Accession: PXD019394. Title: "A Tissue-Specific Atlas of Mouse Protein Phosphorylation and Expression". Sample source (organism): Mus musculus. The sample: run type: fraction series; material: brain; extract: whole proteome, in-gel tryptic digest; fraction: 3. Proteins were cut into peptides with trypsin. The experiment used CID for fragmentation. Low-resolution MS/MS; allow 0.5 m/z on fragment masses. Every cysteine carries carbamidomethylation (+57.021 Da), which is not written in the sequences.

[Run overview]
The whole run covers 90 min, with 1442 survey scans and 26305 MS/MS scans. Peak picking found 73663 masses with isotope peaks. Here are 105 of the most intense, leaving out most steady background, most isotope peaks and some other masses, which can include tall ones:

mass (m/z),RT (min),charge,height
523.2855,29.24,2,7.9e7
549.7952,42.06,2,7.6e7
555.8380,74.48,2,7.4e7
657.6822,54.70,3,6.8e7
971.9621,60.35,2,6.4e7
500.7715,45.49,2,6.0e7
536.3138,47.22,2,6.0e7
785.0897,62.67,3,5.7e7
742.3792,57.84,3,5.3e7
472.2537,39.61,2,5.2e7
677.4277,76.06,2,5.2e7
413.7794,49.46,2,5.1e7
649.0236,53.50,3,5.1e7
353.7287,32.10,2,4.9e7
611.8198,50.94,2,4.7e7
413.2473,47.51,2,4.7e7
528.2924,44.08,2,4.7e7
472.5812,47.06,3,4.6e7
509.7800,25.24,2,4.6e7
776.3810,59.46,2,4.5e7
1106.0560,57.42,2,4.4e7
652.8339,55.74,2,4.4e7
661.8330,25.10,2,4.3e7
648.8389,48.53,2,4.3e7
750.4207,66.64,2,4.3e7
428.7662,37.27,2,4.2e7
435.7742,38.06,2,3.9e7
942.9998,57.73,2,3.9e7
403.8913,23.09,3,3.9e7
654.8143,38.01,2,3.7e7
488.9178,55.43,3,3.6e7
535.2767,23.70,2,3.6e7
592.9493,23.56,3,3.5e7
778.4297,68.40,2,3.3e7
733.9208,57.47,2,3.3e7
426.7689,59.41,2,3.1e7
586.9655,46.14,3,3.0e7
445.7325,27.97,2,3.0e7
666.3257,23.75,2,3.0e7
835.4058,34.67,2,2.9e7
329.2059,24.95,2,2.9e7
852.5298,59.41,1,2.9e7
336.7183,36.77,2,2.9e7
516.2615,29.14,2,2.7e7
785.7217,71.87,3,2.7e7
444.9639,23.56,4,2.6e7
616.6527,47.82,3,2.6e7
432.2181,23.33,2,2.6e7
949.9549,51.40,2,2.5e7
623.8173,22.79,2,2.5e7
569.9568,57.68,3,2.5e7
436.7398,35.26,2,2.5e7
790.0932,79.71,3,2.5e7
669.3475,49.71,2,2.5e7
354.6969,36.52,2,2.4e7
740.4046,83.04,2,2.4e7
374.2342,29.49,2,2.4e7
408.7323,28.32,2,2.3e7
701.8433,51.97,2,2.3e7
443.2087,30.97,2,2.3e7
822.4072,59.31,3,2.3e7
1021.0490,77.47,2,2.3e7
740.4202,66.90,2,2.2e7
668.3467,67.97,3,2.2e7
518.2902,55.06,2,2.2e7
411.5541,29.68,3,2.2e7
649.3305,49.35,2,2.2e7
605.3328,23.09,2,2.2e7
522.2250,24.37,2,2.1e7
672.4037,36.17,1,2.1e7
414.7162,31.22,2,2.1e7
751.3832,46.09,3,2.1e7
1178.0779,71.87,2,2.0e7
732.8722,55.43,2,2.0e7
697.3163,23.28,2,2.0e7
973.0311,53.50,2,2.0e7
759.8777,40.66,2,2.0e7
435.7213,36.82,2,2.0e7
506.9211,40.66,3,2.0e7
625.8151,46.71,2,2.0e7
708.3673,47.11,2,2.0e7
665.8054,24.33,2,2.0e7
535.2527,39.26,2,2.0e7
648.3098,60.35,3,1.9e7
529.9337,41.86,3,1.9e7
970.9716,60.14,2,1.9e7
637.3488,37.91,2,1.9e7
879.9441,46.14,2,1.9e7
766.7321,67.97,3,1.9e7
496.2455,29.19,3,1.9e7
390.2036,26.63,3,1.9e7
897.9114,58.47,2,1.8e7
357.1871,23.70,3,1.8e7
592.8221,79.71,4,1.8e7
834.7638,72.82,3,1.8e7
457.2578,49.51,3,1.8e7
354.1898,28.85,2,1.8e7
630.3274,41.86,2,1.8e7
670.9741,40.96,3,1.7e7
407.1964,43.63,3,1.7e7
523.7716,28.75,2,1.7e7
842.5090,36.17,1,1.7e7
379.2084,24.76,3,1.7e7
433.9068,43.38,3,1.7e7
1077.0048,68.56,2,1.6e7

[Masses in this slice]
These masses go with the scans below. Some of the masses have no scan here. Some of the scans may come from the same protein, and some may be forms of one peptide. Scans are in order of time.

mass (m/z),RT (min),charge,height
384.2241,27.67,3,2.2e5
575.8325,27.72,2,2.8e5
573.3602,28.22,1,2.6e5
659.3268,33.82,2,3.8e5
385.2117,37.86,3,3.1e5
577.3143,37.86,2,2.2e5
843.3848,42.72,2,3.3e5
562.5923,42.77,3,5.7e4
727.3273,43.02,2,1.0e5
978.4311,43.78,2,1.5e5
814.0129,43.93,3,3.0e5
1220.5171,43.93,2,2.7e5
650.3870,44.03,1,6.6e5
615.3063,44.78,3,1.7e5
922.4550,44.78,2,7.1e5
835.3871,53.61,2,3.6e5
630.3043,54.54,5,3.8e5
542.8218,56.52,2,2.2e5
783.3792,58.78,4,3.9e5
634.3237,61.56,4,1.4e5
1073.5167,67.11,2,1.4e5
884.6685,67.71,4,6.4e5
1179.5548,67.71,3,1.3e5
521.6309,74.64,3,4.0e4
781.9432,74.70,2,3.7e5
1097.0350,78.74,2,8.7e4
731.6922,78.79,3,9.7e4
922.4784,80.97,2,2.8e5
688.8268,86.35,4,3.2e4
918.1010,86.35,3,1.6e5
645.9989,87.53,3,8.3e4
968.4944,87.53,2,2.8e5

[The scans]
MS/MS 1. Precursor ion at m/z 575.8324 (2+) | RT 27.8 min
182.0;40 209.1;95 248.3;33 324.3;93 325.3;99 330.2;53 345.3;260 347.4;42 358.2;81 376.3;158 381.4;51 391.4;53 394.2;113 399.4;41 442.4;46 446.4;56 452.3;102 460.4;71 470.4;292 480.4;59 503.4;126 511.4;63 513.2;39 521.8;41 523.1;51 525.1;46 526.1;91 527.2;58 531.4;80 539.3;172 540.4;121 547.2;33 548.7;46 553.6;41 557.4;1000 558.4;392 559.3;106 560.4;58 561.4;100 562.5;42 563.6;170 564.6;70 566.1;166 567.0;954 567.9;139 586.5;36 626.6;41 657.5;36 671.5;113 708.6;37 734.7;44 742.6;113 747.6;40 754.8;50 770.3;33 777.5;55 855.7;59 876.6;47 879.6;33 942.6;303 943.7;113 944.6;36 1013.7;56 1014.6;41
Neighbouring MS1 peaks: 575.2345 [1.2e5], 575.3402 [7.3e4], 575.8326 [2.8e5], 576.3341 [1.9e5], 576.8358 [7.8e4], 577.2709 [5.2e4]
Match: HASIAPVTVQK
Confidence: very strong
Ions assigned: 671.5 y(6), 742.6 y(7), 855.7 y(8), 942.6 y(9), 1013.7 y(10), 209.1 b(2), 480.4 b(5), 777.5 b(8), 876.6 b(9), 557.4 y(5)-NH3, 391.4 b(4)-H2O, 381.4 a(4), 452.3 a(5), 567.0 precursor-H2O^2+, 558.4 y(5)-NH3 iso1, 943.7 y(9) iso1, 1014.6 y(10) iso1

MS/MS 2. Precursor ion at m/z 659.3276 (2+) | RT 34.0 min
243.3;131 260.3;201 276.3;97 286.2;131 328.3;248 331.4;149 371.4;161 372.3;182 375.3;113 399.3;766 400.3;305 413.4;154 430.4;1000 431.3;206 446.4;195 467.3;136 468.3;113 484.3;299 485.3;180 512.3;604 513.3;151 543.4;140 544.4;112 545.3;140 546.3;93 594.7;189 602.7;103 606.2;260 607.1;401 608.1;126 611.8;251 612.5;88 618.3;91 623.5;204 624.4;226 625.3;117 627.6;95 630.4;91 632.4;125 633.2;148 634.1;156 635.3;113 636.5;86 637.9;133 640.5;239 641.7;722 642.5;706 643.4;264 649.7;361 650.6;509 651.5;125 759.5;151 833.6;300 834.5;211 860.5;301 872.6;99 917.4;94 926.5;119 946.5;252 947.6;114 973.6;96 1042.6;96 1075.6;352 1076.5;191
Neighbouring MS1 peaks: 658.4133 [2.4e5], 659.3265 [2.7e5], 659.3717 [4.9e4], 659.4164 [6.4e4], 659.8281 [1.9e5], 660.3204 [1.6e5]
Match: NQELCQVAVEK
Confidence: very strong
Ions assigned: 276.3 y(2), 375.3 y(3), 446.4 y(4), 545.3 y(5), 833.6 y(7), 946.5 y(8), 1075.6 y(9), 243.3 b(2), 372.3 b(3), 872.6 b(7), 1042.6 b(9), 467.3 b(4)-H2O, 926.5 b(8)-NH3, 650.6 precursor-H2O^2+, 947.6 y(8) iso1, 1076.5 y(9) iso1

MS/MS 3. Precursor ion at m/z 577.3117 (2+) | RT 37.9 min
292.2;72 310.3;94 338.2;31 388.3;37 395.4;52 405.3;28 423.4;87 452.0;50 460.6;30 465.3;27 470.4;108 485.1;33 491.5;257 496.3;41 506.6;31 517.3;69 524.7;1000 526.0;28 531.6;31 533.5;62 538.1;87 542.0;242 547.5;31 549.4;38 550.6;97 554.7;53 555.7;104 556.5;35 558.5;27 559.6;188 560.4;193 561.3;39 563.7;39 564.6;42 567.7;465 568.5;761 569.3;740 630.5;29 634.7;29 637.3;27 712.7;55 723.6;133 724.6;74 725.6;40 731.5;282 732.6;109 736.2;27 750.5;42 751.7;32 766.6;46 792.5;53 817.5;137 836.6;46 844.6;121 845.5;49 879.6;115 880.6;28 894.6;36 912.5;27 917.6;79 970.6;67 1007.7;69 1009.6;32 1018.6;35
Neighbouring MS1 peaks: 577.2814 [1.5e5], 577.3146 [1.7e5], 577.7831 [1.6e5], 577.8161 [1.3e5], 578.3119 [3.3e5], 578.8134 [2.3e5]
Match: GDHITLELQK
Confidence: very strong
Ions assigned: 388.3 y(3), 630.5 y(5), 731.5 y(6), 844.6 y(7), 491.5 y(8)^2+, 310.3 b(3), 423.4 b(4), 766.6 b(7), 879.6 b(8), 1007.7 b(9), 292.2 b(3)-H2O, 405.3 b(4)-H2O, 395.4 a(4), 568.5 precursor-H2O^2+, 732.6 y(6) iso1, 845.5 y(7) iso1, 880.6 b(8) iso1

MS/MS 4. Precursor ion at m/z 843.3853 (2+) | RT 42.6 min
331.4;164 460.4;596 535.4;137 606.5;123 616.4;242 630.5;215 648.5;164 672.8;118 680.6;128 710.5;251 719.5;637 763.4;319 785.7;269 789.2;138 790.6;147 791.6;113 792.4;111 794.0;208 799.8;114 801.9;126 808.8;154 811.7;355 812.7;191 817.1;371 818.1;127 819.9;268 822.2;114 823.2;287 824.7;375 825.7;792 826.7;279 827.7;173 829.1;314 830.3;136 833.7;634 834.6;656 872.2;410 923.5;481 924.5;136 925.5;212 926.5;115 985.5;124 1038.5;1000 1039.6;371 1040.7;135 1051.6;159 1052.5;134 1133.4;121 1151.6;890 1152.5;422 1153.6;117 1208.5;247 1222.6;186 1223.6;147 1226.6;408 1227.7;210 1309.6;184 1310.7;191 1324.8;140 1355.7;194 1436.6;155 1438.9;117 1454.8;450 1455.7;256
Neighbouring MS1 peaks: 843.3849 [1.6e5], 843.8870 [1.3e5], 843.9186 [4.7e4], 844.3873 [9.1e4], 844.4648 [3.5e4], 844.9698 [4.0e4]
Match: FTQSALDCM(ox)GVEVGR
Confidence: very strong
Ions assigned: 460.4 y(4), 616.4 y(6), 763.4 y(7), 923.5 y(8), 1038.5 y(9), 1151.6 y(10), 1222.6 y(11), 1309.6 y(12), 719.5 y(13)^2+, 535.4 b(5), 648.5 b(6), 1226.6 b(11), 1355.7 b(12), 1454.8 b(13), 630.5 b(6)-H2O, 1208.5 b(11)-H2O, 1436.6 b(13)-H2O, 834.6 precursor-H2O^2+, 924.5 y(8) iso1, 1039.6 y(9) iso1, 1152.5 y(10) iso1, 1223.6 y(11) iso1, 1227.7 b(11) iso1, 1310.7 y(12) iso1, 1455.7 b(13) iso1

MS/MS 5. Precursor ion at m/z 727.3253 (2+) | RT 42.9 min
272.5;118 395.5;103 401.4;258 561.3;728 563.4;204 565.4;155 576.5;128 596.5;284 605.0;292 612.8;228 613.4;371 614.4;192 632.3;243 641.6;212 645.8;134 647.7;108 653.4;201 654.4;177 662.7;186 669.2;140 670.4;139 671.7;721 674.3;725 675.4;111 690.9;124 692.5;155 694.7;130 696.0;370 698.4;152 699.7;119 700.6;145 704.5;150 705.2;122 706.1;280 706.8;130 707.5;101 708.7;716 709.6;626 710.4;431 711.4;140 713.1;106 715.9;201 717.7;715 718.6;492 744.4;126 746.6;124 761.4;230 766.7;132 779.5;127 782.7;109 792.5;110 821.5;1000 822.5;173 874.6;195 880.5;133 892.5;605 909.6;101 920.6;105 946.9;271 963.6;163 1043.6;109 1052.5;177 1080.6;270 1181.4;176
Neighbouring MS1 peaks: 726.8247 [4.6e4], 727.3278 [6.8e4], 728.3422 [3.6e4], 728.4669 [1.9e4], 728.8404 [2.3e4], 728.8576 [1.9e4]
Match: ADGESTAFLCEPR with an M+1 precursor
Confidence: very strong
Ions assigned: 401.4 y(3), 674.3 y(5), 821.5 y(6), 892.5 y(7), 1080.6 y(9), 632.3 b(7), 779.5 b(8), 1052.5 b(10), 1181.4 b(11), 761.4 b(8)-H2O, 561.3 y(4) or b(6), 717.7 precursor-H2O^2+, 675.4 y(5) iso1, 822.5 y(6) iso1

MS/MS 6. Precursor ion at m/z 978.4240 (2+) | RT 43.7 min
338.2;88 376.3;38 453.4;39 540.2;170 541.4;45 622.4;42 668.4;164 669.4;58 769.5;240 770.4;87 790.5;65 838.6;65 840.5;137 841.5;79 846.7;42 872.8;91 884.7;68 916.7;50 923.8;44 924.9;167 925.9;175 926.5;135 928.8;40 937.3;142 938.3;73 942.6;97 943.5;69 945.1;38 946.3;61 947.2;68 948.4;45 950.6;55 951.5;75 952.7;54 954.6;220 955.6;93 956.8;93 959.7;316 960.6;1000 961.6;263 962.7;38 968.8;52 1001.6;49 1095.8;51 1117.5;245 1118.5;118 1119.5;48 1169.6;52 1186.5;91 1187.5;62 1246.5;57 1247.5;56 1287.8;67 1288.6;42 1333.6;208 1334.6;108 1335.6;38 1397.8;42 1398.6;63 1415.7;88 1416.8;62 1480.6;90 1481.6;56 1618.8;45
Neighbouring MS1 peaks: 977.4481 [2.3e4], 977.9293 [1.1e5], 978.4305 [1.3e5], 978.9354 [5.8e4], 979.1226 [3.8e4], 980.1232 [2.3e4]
Match: FVEVM(ox)SEYNATQSDYR with an M+1 precursor
Confidence: moderate
Next best: FVEVM(ox)SEYN(deam)ATQSDYR [very weak]
Either deamidation, or the instrument picked a heavier isotope.
Ions assigned, taking the likeliest candidate: 338.2 y(2), 453.4 y(3), 540.2 y(4), 668.4 y(5), 769.5 y(6), 840.5 y(7), 954.6 y(8), 1117.5 y(9), 1246.5 y(10), 1333.6 y(11), 1480.6 y(12), 790.5 y(13)^2+, 376.3 b(3), 622.4 b(5), 838.6 b(7), 1001.6 b(8), 1186.5 b(10), 1415.7 b(12), 1169.6 b(10)-NH3, 1397.8 b(12)-H2O, 1398.6 b(12)-NH3, 541.4 y(4) iso1, 669.4 y(5) iso1, 770.4 y(6) iso1, 841.5 y(7) iso1, 955.6 y(8) iso1, 1118.5 y(9) iso1, 1187.5 b(10) iso1, 1247.5 y(10) iso1, 1334.6 y(11) iso1, 1416.8 b(12) iso1, 1481.6 y(12) iso1

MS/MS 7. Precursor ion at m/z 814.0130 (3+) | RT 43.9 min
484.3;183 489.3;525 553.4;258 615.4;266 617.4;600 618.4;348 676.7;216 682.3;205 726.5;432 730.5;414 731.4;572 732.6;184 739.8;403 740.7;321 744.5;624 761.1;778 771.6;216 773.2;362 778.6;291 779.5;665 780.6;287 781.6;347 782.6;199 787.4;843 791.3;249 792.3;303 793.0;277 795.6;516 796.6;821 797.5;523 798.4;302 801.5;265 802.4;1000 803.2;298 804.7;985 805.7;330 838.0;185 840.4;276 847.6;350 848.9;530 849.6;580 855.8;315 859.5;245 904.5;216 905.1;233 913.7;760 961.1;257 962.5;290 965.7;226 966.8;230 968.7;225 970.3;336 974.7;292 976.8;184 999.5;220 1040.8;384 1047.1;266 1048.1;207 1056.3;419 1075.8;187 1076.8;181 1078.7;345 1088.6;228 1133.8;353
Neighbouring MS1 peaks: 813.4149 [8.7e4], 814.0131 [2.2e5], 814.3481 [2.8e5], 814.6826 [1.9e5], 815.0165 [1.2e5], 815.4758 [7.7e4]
Match: ETVGDLEAM(ox)NEM(ox)NDELQENAR
Confidence: very strong
Ions assigned: 489.3 y(4), 617.4 y(5), 730.5 y(6), 859.5 y(7), 974.7 y(8), 1088.6 y(9), 739.8 y(12)^2+, 848.9 y(14)^2+, 913.7 y(15)^2+, 970.3 y(16)^2+, 1056.3 y(18)^2+, 615.4 b(6), 744.5 b(7), 962.5 b(9), 676.7 b(12)^2+, 791.3 b(14)^2+, 976.8 b(17)^2+, 1133.8 b(20)^2+, 484.3 b(5)-H2O

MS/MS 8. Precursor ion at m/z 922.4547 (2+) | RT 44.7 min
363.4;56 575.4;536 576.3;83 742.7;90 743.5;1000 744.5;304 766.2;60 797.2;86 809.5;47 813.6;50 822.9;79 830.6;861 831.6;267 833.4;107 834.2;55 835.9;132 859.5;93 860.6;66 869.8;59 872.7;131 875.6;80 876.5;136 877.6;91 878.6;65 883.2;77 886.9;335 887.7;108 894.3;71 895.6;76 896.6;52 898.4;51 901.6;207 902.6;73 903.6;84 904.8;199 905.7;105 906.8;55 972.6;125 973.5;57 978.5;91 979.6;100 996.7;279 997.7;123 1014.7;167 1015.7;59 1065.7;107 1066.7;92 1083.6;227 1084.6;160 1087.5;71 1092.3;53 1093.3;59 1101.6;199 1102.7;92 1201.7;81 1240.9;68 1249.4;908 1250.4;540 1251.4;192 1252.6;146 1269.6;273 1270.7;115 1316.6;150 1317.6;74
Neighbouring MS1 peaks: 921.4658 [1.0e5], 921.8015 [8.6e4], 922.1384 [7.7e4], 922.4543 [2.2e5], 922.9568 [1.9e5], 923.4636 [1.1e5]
Match: VTLTLDNDAASPAPDTSR
Confidence: very strong
Ions assigned: 363.4 y(3), 575.4 y(5), 743.5 y(7), 830.6 y(8), 901.6 y(9), 972.6 y(10), 1087.5 y(11), 1201.7 y(12), 1316.6 y(13), 766.2 y(15)^2+, 872.7 b(8), 1014.7 b(10), 1101.6 b(11), 1269.6 b(13), 996.7 b(10)-H2O, 1083.6 b(11)-H2O, 576.3 y(5) iso1, 744.5 y(7) iso1, 831.6 y(8) iso1, 902.6 y(9) iso1, 973.5 y(10) iso1, 997.7 b(10)-H2O iso1, 1015.7 b(10) iso1, 1102.7 b(11) iso1, 1270.7 b(13) iso1, 1317.6 y(13) iso1

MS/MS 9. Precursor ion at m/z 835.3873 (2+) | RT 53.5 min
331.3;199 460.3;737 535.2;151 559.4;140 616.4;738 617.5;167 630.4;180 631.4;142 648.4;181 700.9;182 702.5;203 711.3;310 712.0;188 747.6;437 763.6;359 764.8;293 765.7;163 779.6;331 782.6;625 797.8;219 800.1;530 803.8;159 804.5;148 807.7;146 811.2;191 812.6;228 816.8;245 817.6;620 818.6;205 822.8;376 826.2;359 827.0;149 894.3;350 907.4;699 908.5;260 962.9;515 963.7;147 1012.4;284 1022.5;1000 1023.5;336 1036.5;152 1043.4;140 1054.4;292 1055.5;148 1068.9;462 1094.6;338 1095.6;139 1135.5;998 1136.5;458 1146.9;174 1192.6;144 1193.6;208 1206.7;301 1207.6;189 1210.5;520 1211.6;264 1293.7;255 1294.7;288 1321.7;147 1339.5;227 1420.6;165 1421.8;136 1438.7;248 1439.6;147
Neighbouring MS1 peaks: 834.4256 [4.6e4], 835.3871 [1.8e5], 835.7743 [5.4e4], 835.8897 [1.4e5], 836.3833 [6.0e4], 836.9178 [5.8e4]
Against scan 4, this peptide measures about 16.00 Da lighter. Shared peaks include that scan's b(5), b(6), y(4) and y(6). Shifted by that mass: scan 4's b(11) to 1210.5, b(12) to 1339.5, b(13) to 1438.7, y(7) to 747.6, y(8) to 907.4.
Match: FTQSALDCMGVEVGR
Confidence: very strong
Ions assigned: 331.3 y(3), 460.3 y(4), 559.4 y(5), 616.4 y(6), 747.6 y(7), 907.4 y(8), 1022.5 y(9), 1135.5 y(10), 1206.7 y(11), 1293.7 y(12), 711.3 y(13)^2+, 535.2 b(5), 648.4 b(6), 1054.4 b(9), 1210.5 b(11), 1339.5 b(12), 1438.7 b(13), 702.5 y(13)-H2O^2+, 630.4 b(6)-H2O, 1036.5 b(9)-H2O, 1192.6 b(11)-H2O, 1193.6 b(11)-NH3, 1420.6 b(13)-H2O, 826.2 precursor-H2O^2+, 617.5 y(6) iso1, 908.5 y(8) iso1, 1023.5 y(9) iso1, 1055.5 b(9) iso1, 1136.5 y(10) iso1, 1207.6 y(11) iso1, 1211.6 b(11) iso1, 1439.6 b(13) iso1

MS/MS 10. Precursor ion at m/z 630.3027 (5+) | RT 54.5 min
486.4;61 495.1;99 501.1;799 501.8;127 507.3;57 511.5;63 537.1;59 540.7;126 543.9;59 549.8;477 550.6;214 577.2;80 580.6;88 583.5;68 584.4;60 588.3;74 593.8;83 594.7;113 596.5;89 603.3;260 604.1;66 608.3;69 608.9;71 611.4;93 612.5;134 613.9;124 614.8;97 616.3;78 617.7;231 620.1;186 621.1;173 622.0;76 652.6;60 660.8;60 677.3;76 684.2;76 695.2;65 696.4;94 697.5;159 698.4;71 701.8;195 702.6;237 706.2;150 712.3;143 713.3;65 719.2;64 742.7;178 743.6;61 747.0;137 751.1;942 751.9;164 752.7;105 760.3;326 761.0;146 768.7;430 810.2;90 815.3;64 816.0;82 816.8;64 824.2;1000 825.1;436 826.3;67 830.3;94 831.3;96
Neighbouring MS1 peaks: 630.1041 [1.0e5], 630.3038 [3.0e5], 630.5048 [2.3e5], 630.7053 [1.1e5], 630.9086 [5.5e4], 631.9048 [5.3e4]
Match: YYQHLYSIHLAEQPEDSTM(ox)QLADHIK with an M+1 precursor
Confidence: very weak
Next best: YYQHLYSIHLAEQPEDSTM(ox)Q(deam)LADHIK [very weak]; YYQHLYSIHLAEQ(deam)PEDSTM(ox)QLADHIK [very weak]
Ions assigned, taking the likeliest candidate: 583.5 y(5), 696.4 y(6), 751.1 y(13)^2+, 501.1 y(13)^3+, 549.8 b(13)^3+, 760.3 b(12)^2+ or y(20)^3+, 824.2 b(13)^2+ or y(7)

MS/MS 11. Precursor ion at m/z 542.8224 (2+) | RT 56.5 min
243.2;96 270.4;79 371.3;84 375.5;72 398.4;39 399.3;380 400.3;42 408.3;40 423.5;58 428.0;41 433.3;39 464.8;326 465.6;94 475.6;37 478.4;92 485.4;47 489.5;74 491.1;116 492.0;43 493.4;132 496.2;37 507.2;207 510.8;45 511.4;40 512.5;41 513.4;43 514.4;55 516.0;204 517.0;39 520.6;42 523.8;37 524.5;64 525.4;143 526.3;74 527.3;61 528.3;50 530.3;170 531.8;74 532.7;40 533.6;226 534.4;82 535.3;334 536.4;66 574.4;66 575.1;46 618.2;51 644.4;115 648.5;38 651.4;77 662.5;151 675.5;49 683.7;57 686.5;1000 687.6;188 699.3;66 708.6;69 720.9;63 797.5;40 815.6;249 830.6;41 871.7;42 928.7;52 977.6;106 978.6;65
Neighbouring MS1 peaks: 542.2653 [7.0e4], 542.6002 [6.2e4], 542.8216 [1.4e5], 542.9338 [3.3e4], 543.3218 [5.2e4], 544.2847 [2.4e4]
Match: GVLEPLTSLR
Confidence: very strong
Ions assigned: 375.5 y(3), 686.5 y(6), 815.6 y(7), 928.7 y(8), 464.8 y(8)^2+, 399.3 b(4), 496.2 b(5), 478.4 b(5)-H2O, 371.3 a(4), 400.3 b(4) iso1, 687.6 y(6) iso1

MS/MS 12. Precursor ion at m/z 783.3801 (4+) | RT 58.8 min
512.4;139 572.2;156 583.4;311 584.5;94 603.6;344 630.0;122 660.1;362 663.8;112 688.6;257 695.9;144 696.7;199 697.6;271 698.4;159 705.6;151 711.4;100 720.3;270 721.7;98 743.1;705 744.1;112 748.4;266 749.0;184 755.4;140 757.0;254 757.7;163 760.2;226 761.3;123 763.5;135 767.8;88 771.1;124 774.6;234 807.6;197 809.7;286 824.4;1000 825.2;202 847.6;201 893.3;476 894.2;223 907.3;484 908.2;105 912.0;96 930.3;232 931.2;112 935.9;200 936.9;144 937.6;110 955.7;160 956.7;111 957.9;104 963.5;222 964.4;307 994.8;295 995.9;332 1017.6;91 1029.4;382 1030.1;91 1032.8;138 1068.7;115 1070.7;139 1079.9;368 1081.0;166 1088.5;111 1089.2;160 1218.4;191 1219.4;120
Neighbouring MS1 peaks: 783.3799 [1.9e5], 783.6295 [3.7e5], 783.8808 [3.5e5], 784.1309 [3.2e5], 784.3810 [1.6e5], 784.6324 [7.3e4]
Match: YYQHLYSIHLAEQPEDSTMQLADHIK
Confidence: very strong
Ions assigned: 512.4 y(4), 583.4 y(5), 824.4 y(7), 630.0 y(11)^2+, 743.1 y(13)^2+, 907.3 y(16)^2+, 963.5 y(17)^2+, 603.6 b(9)^2+, 660.1 b(10)^2+, 995.9 b(25)^3+, 955.7 y(8) or b(7), 1088.5 b(18)^2+ or y(19)^2+, 584.5 y(5) iso1, 825.2 y(7) iso1

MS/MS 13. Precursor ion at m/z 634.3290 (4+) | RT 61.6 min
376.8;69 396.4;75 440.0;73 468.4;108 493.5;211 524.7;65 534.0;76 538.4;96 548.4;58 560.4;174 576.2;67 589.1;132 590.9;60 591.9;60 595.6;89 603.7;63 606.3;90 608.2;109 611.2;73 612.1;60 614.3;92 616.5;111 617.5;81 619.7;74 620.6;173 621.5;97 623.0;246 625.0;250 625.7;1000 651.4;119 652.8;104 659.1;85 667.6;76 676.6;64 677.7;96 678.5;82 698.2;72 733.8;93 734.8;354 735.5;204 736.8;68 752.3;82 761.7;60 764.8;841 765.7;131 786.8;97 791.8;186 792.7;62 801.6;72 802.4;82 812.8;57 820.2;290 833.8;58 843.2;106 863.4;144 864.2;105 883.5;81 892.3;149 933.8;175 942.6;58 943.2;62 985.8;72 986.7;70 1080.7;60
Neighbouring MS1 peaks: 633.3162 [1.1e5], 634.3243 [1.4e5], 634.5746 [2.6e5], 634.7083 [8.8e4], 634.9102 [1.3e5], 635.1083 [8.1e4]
Match: HGTEILTGSGLNDGLWHSVSINAR
Confidence: strong
Ions assigned: 560.4 y(5), 883.5 y(8), 591.9 y(10)^2+, 734.8 y(13)^2+, 791.8 y(14)^2+, 820.2 y(15)^2+, 863.4 y(16)^2+, 892.3 y(17)^2+, 942.6 y(18)^2+, 538.4 b(5), 651.4 b(6), 752.3 b(7), 376.8 b(7)^2+, 534.0 b(11)^2+, 590.9 b(12)^2+, 733.8 b(15)^2+

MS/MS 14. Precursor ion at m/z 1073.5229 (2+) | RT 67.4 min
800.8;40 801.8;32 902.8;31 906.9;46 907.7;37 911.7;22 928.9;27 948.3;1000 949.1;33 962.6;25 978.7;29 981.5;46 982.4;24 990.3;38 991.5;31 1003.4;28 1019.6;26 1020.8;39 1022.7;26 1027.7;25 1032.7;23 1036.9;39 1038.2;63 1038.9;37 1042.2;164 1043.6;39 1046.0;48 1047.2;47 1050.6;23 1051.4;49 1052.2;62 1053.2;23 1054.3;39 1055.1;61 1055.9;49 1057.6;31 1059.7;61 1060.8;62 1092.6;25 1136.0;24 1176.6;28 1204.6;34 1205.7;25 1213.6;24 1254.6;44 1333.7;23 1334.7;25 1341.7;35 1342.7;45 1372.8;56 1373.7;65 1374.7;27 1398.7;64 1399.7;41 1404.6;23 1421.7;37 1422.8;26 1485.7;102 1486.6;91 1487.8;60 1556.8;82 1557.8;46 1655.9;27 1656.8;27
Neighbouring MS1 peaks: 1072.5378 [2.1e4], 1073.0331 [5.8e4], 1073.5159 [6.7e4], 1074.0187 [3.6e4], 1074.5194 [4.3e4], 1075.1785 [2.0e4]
Match: ADGVFVASGSCLDQLDYSLK with an M+1 precursor
Confidence: strong
Ions assigned: 981.5 y(8), 1254.6 y(10), 1341.7 y(11), 1398.7 y(12), 1485.7 y(13), 1556.8 y(14), 1051.4 b(11), 982.4 y(8) iso1, 1399.7 y(12) iso1, 1486.6 y(13) iso1, 1557.8 y(14) iso1

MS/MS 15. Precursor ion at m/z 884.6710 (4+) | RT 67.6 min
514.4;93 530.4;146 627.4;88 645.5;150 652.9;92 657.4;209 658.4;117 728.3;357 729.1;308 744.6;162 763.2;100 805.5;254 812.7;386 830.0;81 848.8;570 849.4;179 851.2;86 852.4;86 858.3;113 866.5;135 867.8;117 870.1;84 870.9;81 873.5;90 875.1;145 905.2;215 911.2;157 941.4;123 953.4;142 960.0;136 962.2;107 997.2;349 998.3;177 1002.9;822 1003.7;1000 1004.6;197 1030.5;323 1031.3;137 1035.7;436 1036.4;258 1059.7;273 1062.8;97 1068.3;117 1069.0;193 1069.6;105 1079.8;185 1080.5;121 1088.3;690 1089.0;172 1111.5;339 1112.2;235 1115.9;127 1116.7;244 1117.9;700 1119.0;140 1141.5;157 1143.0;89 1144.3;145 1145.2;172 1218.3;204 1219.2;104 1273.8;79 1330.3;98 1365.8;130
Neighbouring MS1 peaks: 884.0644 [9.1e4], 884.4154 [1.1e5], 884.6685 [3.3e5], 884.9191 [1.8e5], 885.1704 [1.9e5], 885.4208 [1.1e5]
Match: IANFTSDVEYSDDHCHLILPDSEAFQVVQGK with an M+1 precursor
Confidence: strong
Next best: IAN(deam)FTSDVEYSDDHCHLILPDSEAFQVVQGK [very weak]
Either deamidation, or the instrument picked a heavier isotope.
Ions assigned, taking the likeliest candidate: 530.4 y(5), 805.5 y(7), 652.9 y(12)^2+, 997.2 y(26)^3+, 1117.9 y(29)^3+, 1002.9 b(17)^2+, 1059.7 b(18)^2+, 1115.9 b(19)^2+, 1330.3 b(23)^2+, 1365.8 b(24)^2+, 1035.7 b(27)^3+, 1111.5 b(29)^3+, 1030.5 y(27)^3+ or y(18)-H2O^2+

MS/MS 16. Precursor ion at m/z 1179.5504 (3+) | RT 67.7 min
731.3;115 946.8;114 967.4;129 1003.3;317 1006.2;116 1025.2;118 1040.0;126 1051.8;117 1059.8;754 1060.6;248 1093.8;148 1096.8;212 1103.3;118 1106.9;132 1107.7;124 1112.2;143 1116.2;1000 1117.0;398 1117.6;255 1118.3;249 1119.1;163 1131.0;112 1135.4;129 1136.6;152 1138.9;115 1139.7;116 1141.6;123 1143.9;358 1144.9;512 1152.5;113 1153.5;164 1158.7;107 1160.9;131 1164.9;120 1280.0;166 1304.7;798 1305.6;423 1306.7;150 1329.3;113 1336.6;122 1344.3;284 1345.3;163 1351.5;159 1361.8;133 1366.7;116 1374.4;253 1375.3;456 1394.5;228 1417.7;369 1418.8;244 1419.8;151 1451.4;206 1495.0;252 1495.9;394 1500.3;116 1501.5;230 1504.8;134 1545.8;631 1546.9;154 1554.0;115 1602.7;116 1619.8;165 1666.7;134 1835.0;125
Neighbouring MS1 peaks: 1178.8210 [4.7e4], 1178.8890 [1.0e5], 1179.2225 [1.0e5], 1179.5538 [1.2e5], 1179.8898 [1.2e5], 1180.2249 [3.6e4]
Match: IANFTSDVEYSDDHCHLILPDSEAFQ(deam)VVQGK with an M+1 precursor
Confidence: weak
Next best: IANFTSDVEYSDDHCHLILPDSEAFQVVQ(deam)GK with an M+1 precursor [very weak]; IAN(deam)FTSDVEYSDDHCHLILPDSEAFQVVQGK with an M+1 precursor [very weak]
Ions assigned, taking the likeliest candidate: 1093.8 y(10), 1040.0 y(18)^2+, 1280.0 y(22)^2+, 1394.5 y(24)^2+, 1545.8 y(27)^2+, 1141.6 y(30)^3+, 946.8 b(16)^2+, 1003.3 b(17)^2+, 1059.8 b(18)^2+, 1116.2 b(19)^2+, 1164.9 b(20)^2+, 1602.7 b(28)^2+, 1666.7 b(29)^2+, 731.3 b(7)-H2O

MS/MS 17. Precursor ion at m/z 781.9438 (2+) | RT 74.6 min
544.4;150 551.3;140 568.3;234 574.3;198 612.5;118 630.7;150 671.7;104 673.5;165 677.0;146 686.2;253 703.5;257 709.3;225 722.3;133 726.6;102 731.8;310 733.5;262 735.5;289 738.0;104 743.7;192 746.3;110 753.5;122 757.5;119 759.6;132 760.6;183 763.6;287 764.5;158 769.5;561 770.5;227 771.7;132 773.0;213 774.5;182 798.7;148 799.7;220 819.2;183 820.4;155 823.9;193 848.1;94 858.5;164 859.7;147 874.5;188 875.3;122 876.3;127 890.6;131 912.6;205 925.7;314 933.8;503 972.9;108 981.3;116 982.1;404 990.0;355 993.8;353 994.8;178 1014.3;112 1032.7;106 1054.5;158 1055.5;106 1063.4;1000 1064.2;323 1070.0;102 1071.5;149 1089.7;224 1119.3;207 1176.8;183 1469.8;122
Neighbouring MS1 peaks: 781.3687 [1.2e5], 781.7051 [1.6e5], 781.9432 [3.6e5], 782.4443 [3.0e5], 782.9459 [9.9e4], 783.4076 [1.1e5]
Match: TTALSGVFLENLGIK
Confidence: very strong
Ions assigned: 544.4 y(5), 673.5 y(6), 933.8 y(8), 1032.7 y(9), 1089.7 y(10), 1176.8 y(11), 731.8 y(14)^2+, 890.6 b(9), 769.5 y(7)-NH3, 773.0 precursor-H2O^2+, 770.5 y(7)-NH3 iso1

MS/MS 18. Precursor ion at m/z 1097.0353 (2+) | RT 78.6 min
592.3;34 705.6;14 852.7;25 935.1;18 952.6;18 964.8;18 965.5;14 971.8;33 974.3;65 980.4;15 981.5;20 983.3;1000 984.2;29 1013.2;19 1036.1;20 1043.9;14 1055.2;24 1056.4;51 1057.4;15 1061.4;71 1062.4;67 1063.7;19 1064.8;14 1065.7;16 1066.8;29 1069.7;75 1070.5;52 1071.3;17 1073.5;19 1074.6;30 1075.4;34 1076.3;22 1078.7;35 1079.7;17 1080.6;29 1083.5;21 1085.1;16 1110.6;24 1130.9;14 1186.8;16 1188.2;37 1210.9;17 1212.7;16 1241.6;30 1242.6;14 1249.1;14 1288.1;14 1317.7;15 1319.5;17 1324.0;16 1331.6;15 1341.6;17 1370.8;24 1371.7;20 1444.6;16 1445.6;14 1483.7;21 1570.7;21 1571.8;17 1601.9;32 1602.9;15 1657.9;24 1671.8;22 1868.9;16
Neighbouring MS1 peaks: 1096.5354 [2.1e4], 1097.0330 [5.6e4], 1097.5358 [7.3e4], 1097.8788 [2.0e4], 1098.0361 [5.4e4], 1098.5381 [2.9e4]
Match: DLPPLSSLEMEEFLTQESK
Confidence: very strong
Ions assigned: 592.3 y(5), 852.7 y(7), 981.5 y(8), 1110.6 y(9), 1241.6 y(10), 1370.8 y(11), 1483.7 y(12), 1570.7 y(13), 1657.9 y(14), 983.3 y(17)^2+, 1212.7 b(11), 1601.9 b(14), 1242.6 y(10) iso1, 1371.7 y(11) iso1, 1571.8 y(13) iso1, 1602.9 b(14) iso1

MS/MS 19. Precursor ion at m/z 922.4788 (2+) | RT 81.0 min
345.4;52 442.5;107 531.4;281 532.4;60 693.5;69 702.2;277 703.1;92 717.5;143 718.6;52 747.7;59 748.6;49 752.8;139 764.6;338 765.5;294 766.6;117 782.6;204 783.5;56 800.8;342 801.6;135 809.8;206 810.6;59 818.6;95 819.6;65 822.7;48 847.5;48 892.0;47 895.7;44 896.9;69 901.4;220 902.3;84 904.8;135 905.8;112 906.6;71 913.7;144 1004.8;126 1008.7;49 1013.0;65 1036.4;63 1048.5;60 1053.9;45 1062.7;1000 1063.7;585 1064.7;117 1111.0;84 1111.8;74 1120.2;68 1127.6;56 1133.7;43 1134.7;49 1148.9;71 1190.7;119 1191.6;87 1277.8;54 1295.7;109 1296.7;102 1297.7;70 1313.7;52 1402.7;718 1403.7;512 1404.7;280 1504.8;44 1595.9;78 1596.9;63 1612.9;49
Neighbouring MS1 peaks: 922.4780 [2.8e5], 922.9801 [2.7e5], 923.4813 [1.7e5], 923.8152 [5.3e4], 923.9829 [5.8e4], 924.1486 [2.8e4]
Match: LLNTPDGAPFTWWIGR
Confidence: very strong
Ions assigned: 345.4 y(3), 531.4 y(4), 717.5 y(5), 818.6 y(6), 1062.7 y(8), 1133.7 y(9), 1190.7 y(10), 1402.7 y(12), 702.2 y(12)^2+, 752.8 y(13)^2+, 809.8 y(14)^2+, 442.5 b(4), 782.6 b(8), 1127.6 b(11), 1313.7 b(12), 1612.9 b(14), 693.5 b(7)-H2O, 764.6 b(8)-H2O, 1008.7 b(10)-H2O, 1295.7 b(12)-H2O, 1595.9 b(14)-NH3, 913.7 precursor-H2O^2+, 532.4 y(4) iso1, 718.6 y(5) iso1, 783.5 b(8) iso1, 1063.7 y(8) iso1, 1191.6 y(10) iso1, 1296.7 b(12)-H2O iso1, 1403.7 y(12) iso1, 1596.9 b(14)-NH3 iso1

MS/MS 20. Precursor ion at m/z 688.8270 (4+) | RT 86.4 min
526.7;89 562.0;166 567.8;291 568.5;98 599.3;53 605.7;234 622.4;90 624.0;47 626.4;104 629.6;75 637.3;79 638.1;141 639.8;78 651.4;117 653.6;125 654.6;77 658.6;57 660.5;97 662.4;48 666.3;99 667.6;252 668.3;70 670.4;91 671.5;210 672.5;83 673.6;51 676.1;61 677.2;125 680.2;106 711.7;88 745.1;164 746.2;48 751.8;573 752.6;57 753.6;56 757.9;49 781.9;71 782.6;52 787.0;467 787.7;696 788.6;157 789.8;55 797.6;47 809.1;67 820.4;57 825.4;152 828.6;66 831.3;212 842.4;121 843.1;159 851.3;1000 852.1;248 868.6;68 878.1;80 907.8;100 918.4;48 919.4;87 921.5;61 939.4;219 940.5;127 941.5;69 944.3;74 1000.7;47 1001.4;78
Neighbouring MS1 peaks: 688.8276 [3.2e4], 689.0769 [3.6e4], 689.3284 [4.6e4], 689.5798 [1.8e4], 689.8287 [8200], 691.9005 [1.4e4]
Match: DFEETMDALQADIDQLEAEKAELK
Confidence: strong
Ions assigned: 751.8 y(13)^2+, 787.0 y(14)^2+, 851.3 y(15)^2+, 567.8 y(15)^3+, 907.8 y(16)^2+, 1000.7 y(18)^2+, 667.6 y(18)^3+, 787.7 y(21)^3+, 939.4 b(8), 940.5 b(8) iso1

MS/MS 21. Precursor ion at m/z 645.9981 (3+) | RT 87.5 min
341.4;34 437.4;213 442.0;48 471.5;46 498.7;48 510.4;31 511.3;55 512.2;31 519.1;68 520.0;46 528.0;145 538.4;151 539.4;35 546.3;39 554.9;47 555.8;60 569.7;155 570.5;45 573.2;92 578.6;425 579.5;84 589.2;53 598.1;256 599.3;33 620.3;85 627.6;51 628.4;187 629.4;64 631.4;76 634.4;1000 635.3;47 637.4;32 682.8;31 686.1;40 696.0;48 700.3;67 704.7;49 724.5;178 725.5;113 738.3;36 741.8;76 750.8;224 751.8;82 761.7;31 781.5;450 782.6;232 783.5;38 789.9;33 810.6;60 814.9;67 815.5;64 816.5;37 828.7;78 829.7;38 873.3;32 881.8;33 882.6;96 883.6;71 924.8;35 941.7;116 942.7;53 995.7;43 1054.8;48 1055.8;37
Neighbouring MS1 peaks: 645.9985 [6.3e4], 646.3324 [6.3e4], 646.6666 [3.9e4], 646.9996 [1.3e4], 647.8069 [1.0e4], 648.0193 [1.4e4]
Match: EGATGLEGLLLTGWTFDR
Confidence: very strong
Ions assigned: 437.4 y(3), 538.4 y(4), 724.5 y(5), 781.5 y(6), 882.6 y(7), 995.7 y(8), 941.7 b(10), 1054.8 b(11), 528.0 b(11)^2+, 578.6 b(12)^2+, 750.8 b(15)^2+, 810.6 b(9)-H2O, 569.7 b(12)-H2O^2+, 598.1 b(13)-H2O^2+, 539.4 y(4) iso1, 782.6 y(6) iso1, 942.7 b(10) iso1, 1055.8 b(11) iso1

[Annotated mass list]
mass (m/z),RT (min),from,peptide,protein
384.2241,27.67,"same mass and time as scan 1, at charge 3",HASIAPVTVQK,Cntnap5a
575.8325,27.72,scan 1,HASIAPVTVQK,Cntnap5a
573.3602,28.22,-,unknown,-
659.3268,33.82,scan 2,NQELCQVAVEK,Plxnc1
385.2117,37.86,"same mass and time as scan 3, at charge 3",GDHITLELQK,Cntnap5a
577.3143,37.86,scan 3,GDHITLELQK,Cntnap5a
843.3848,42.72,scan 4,FTQSALDCM(ox)GVEVGR,Dctn1
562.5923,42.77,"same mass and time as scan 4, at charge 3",FTQSALDCM(ox)GVEVGR,Dctn1
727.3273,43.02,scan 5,ADGESTAFLCEPR with an M+1 precursor,Tanc1
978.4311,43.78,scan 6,FVEVM(ox)SEYNATQSDYR with an M+1 precursor (uncertain),Stx1a
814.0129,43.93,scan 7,ETVGDLEAM(ox)NEM(ox)NDELQENAR,Dctn1
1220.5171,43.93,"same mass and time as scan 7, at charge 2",ETVGDLEAM(ox)NEM(ox)NDELQENAR,Dctn1
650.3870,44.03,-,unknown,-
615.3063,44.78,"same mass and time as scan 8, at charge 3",VTLTLDNDAASPAPDTSR,Cntnap5a
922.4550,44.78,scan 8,VTLTLDNDAASPAPDTSR,Cntnap5a
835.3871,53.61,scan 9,FTQSALDCMGVEVGR,Dctn1
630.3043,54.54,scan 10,YYQHLYSIHLAEQPEDSTM(ox)QLADHIK with an M+1 precursor (only a guess),"Dctn1, if the peptide is right"
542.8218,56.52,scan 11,GVLEPLTSLR,Tanc1
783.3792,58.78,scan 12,YYQHLYSIHLAEQPEDSTMQLADHIK,Dctn1
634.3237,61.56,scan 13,HGTEILTGSGLNDGLWHSVSINAR,Cntnap5a
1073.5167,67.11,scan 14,ADGVFVASGSCLDQLDYSLK with an M+1 precursor,Plxnc1
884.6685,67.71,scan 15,IANFTSDVEYSDDHCHLILPDSEAFQVVQGK with an M+1 precursor,Plxnc1
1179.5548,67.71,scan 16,IANFTSDVEYSDDHCHLILPDSEAFQ(deam)VVQGK with an M+1 precursor (uncertain),Plxnc1
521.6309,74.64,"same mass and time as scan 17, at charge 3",TTALSGVFLENLGIK,Cntnap5a
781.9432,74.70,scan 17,TTALSGVFLENLGIK,Cntnap5a
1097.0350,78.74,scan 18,DLPPLSSLEMEEFLTQESK,Plxnc1
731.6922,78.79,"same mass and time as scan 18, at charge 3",DLPPLSSLEMEEFLTQESK,Plxnc1
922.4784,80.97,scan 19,LLNTPDGAPFTWWIGR,Cntnap5a
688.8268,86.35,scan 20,DFEETMDALQADIDQLEAEKAELK,Dctn1
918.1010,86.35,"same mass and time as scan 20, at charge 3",DFEETMDALQADIDQLEAEKAELK,Dctn1
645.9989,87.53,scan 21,EGATGLEGLLLTGWTFDR,Plxnc1
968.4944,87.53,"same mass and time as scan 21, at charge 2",EGATGLEGLLLTGWTFDR,Plxnc1

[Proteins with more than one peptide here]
- Scans 1, 3, 8, 13, 17 and 19: 6 peptides of Contactin-associated protein like 5-1 (Cntnap5a, Q0V8T9). These scans cover residues 226-235, 435-458, 462-479, 687-702, 821-835 and 1181-1191 of its 1304 residues.
- Scans 2, 14, 15, 16, 18 and 21: 5 peptides of Plexin-C1 (Plxnc1, Q9QZC2). These scans cover residues 54-73, 114-131, 629-639, 1312-1342 and 1497-1515 of its 1574 residues.
- Scans 4, 7, 9, 12 and 20: 4 peptides of Dynactin subunit 1 (Dctn1, O08788). These scans cover residues 459-479, 726-766 and 1011-1034 of its 1281 residues. Scan 10 may belong here too.
- Scans 5 and 11: 2 peptides of Protein TANC1 (Tanc1, Q0VGY8). These scans cover residues 565-574 and 822-834 of its 1856 residues.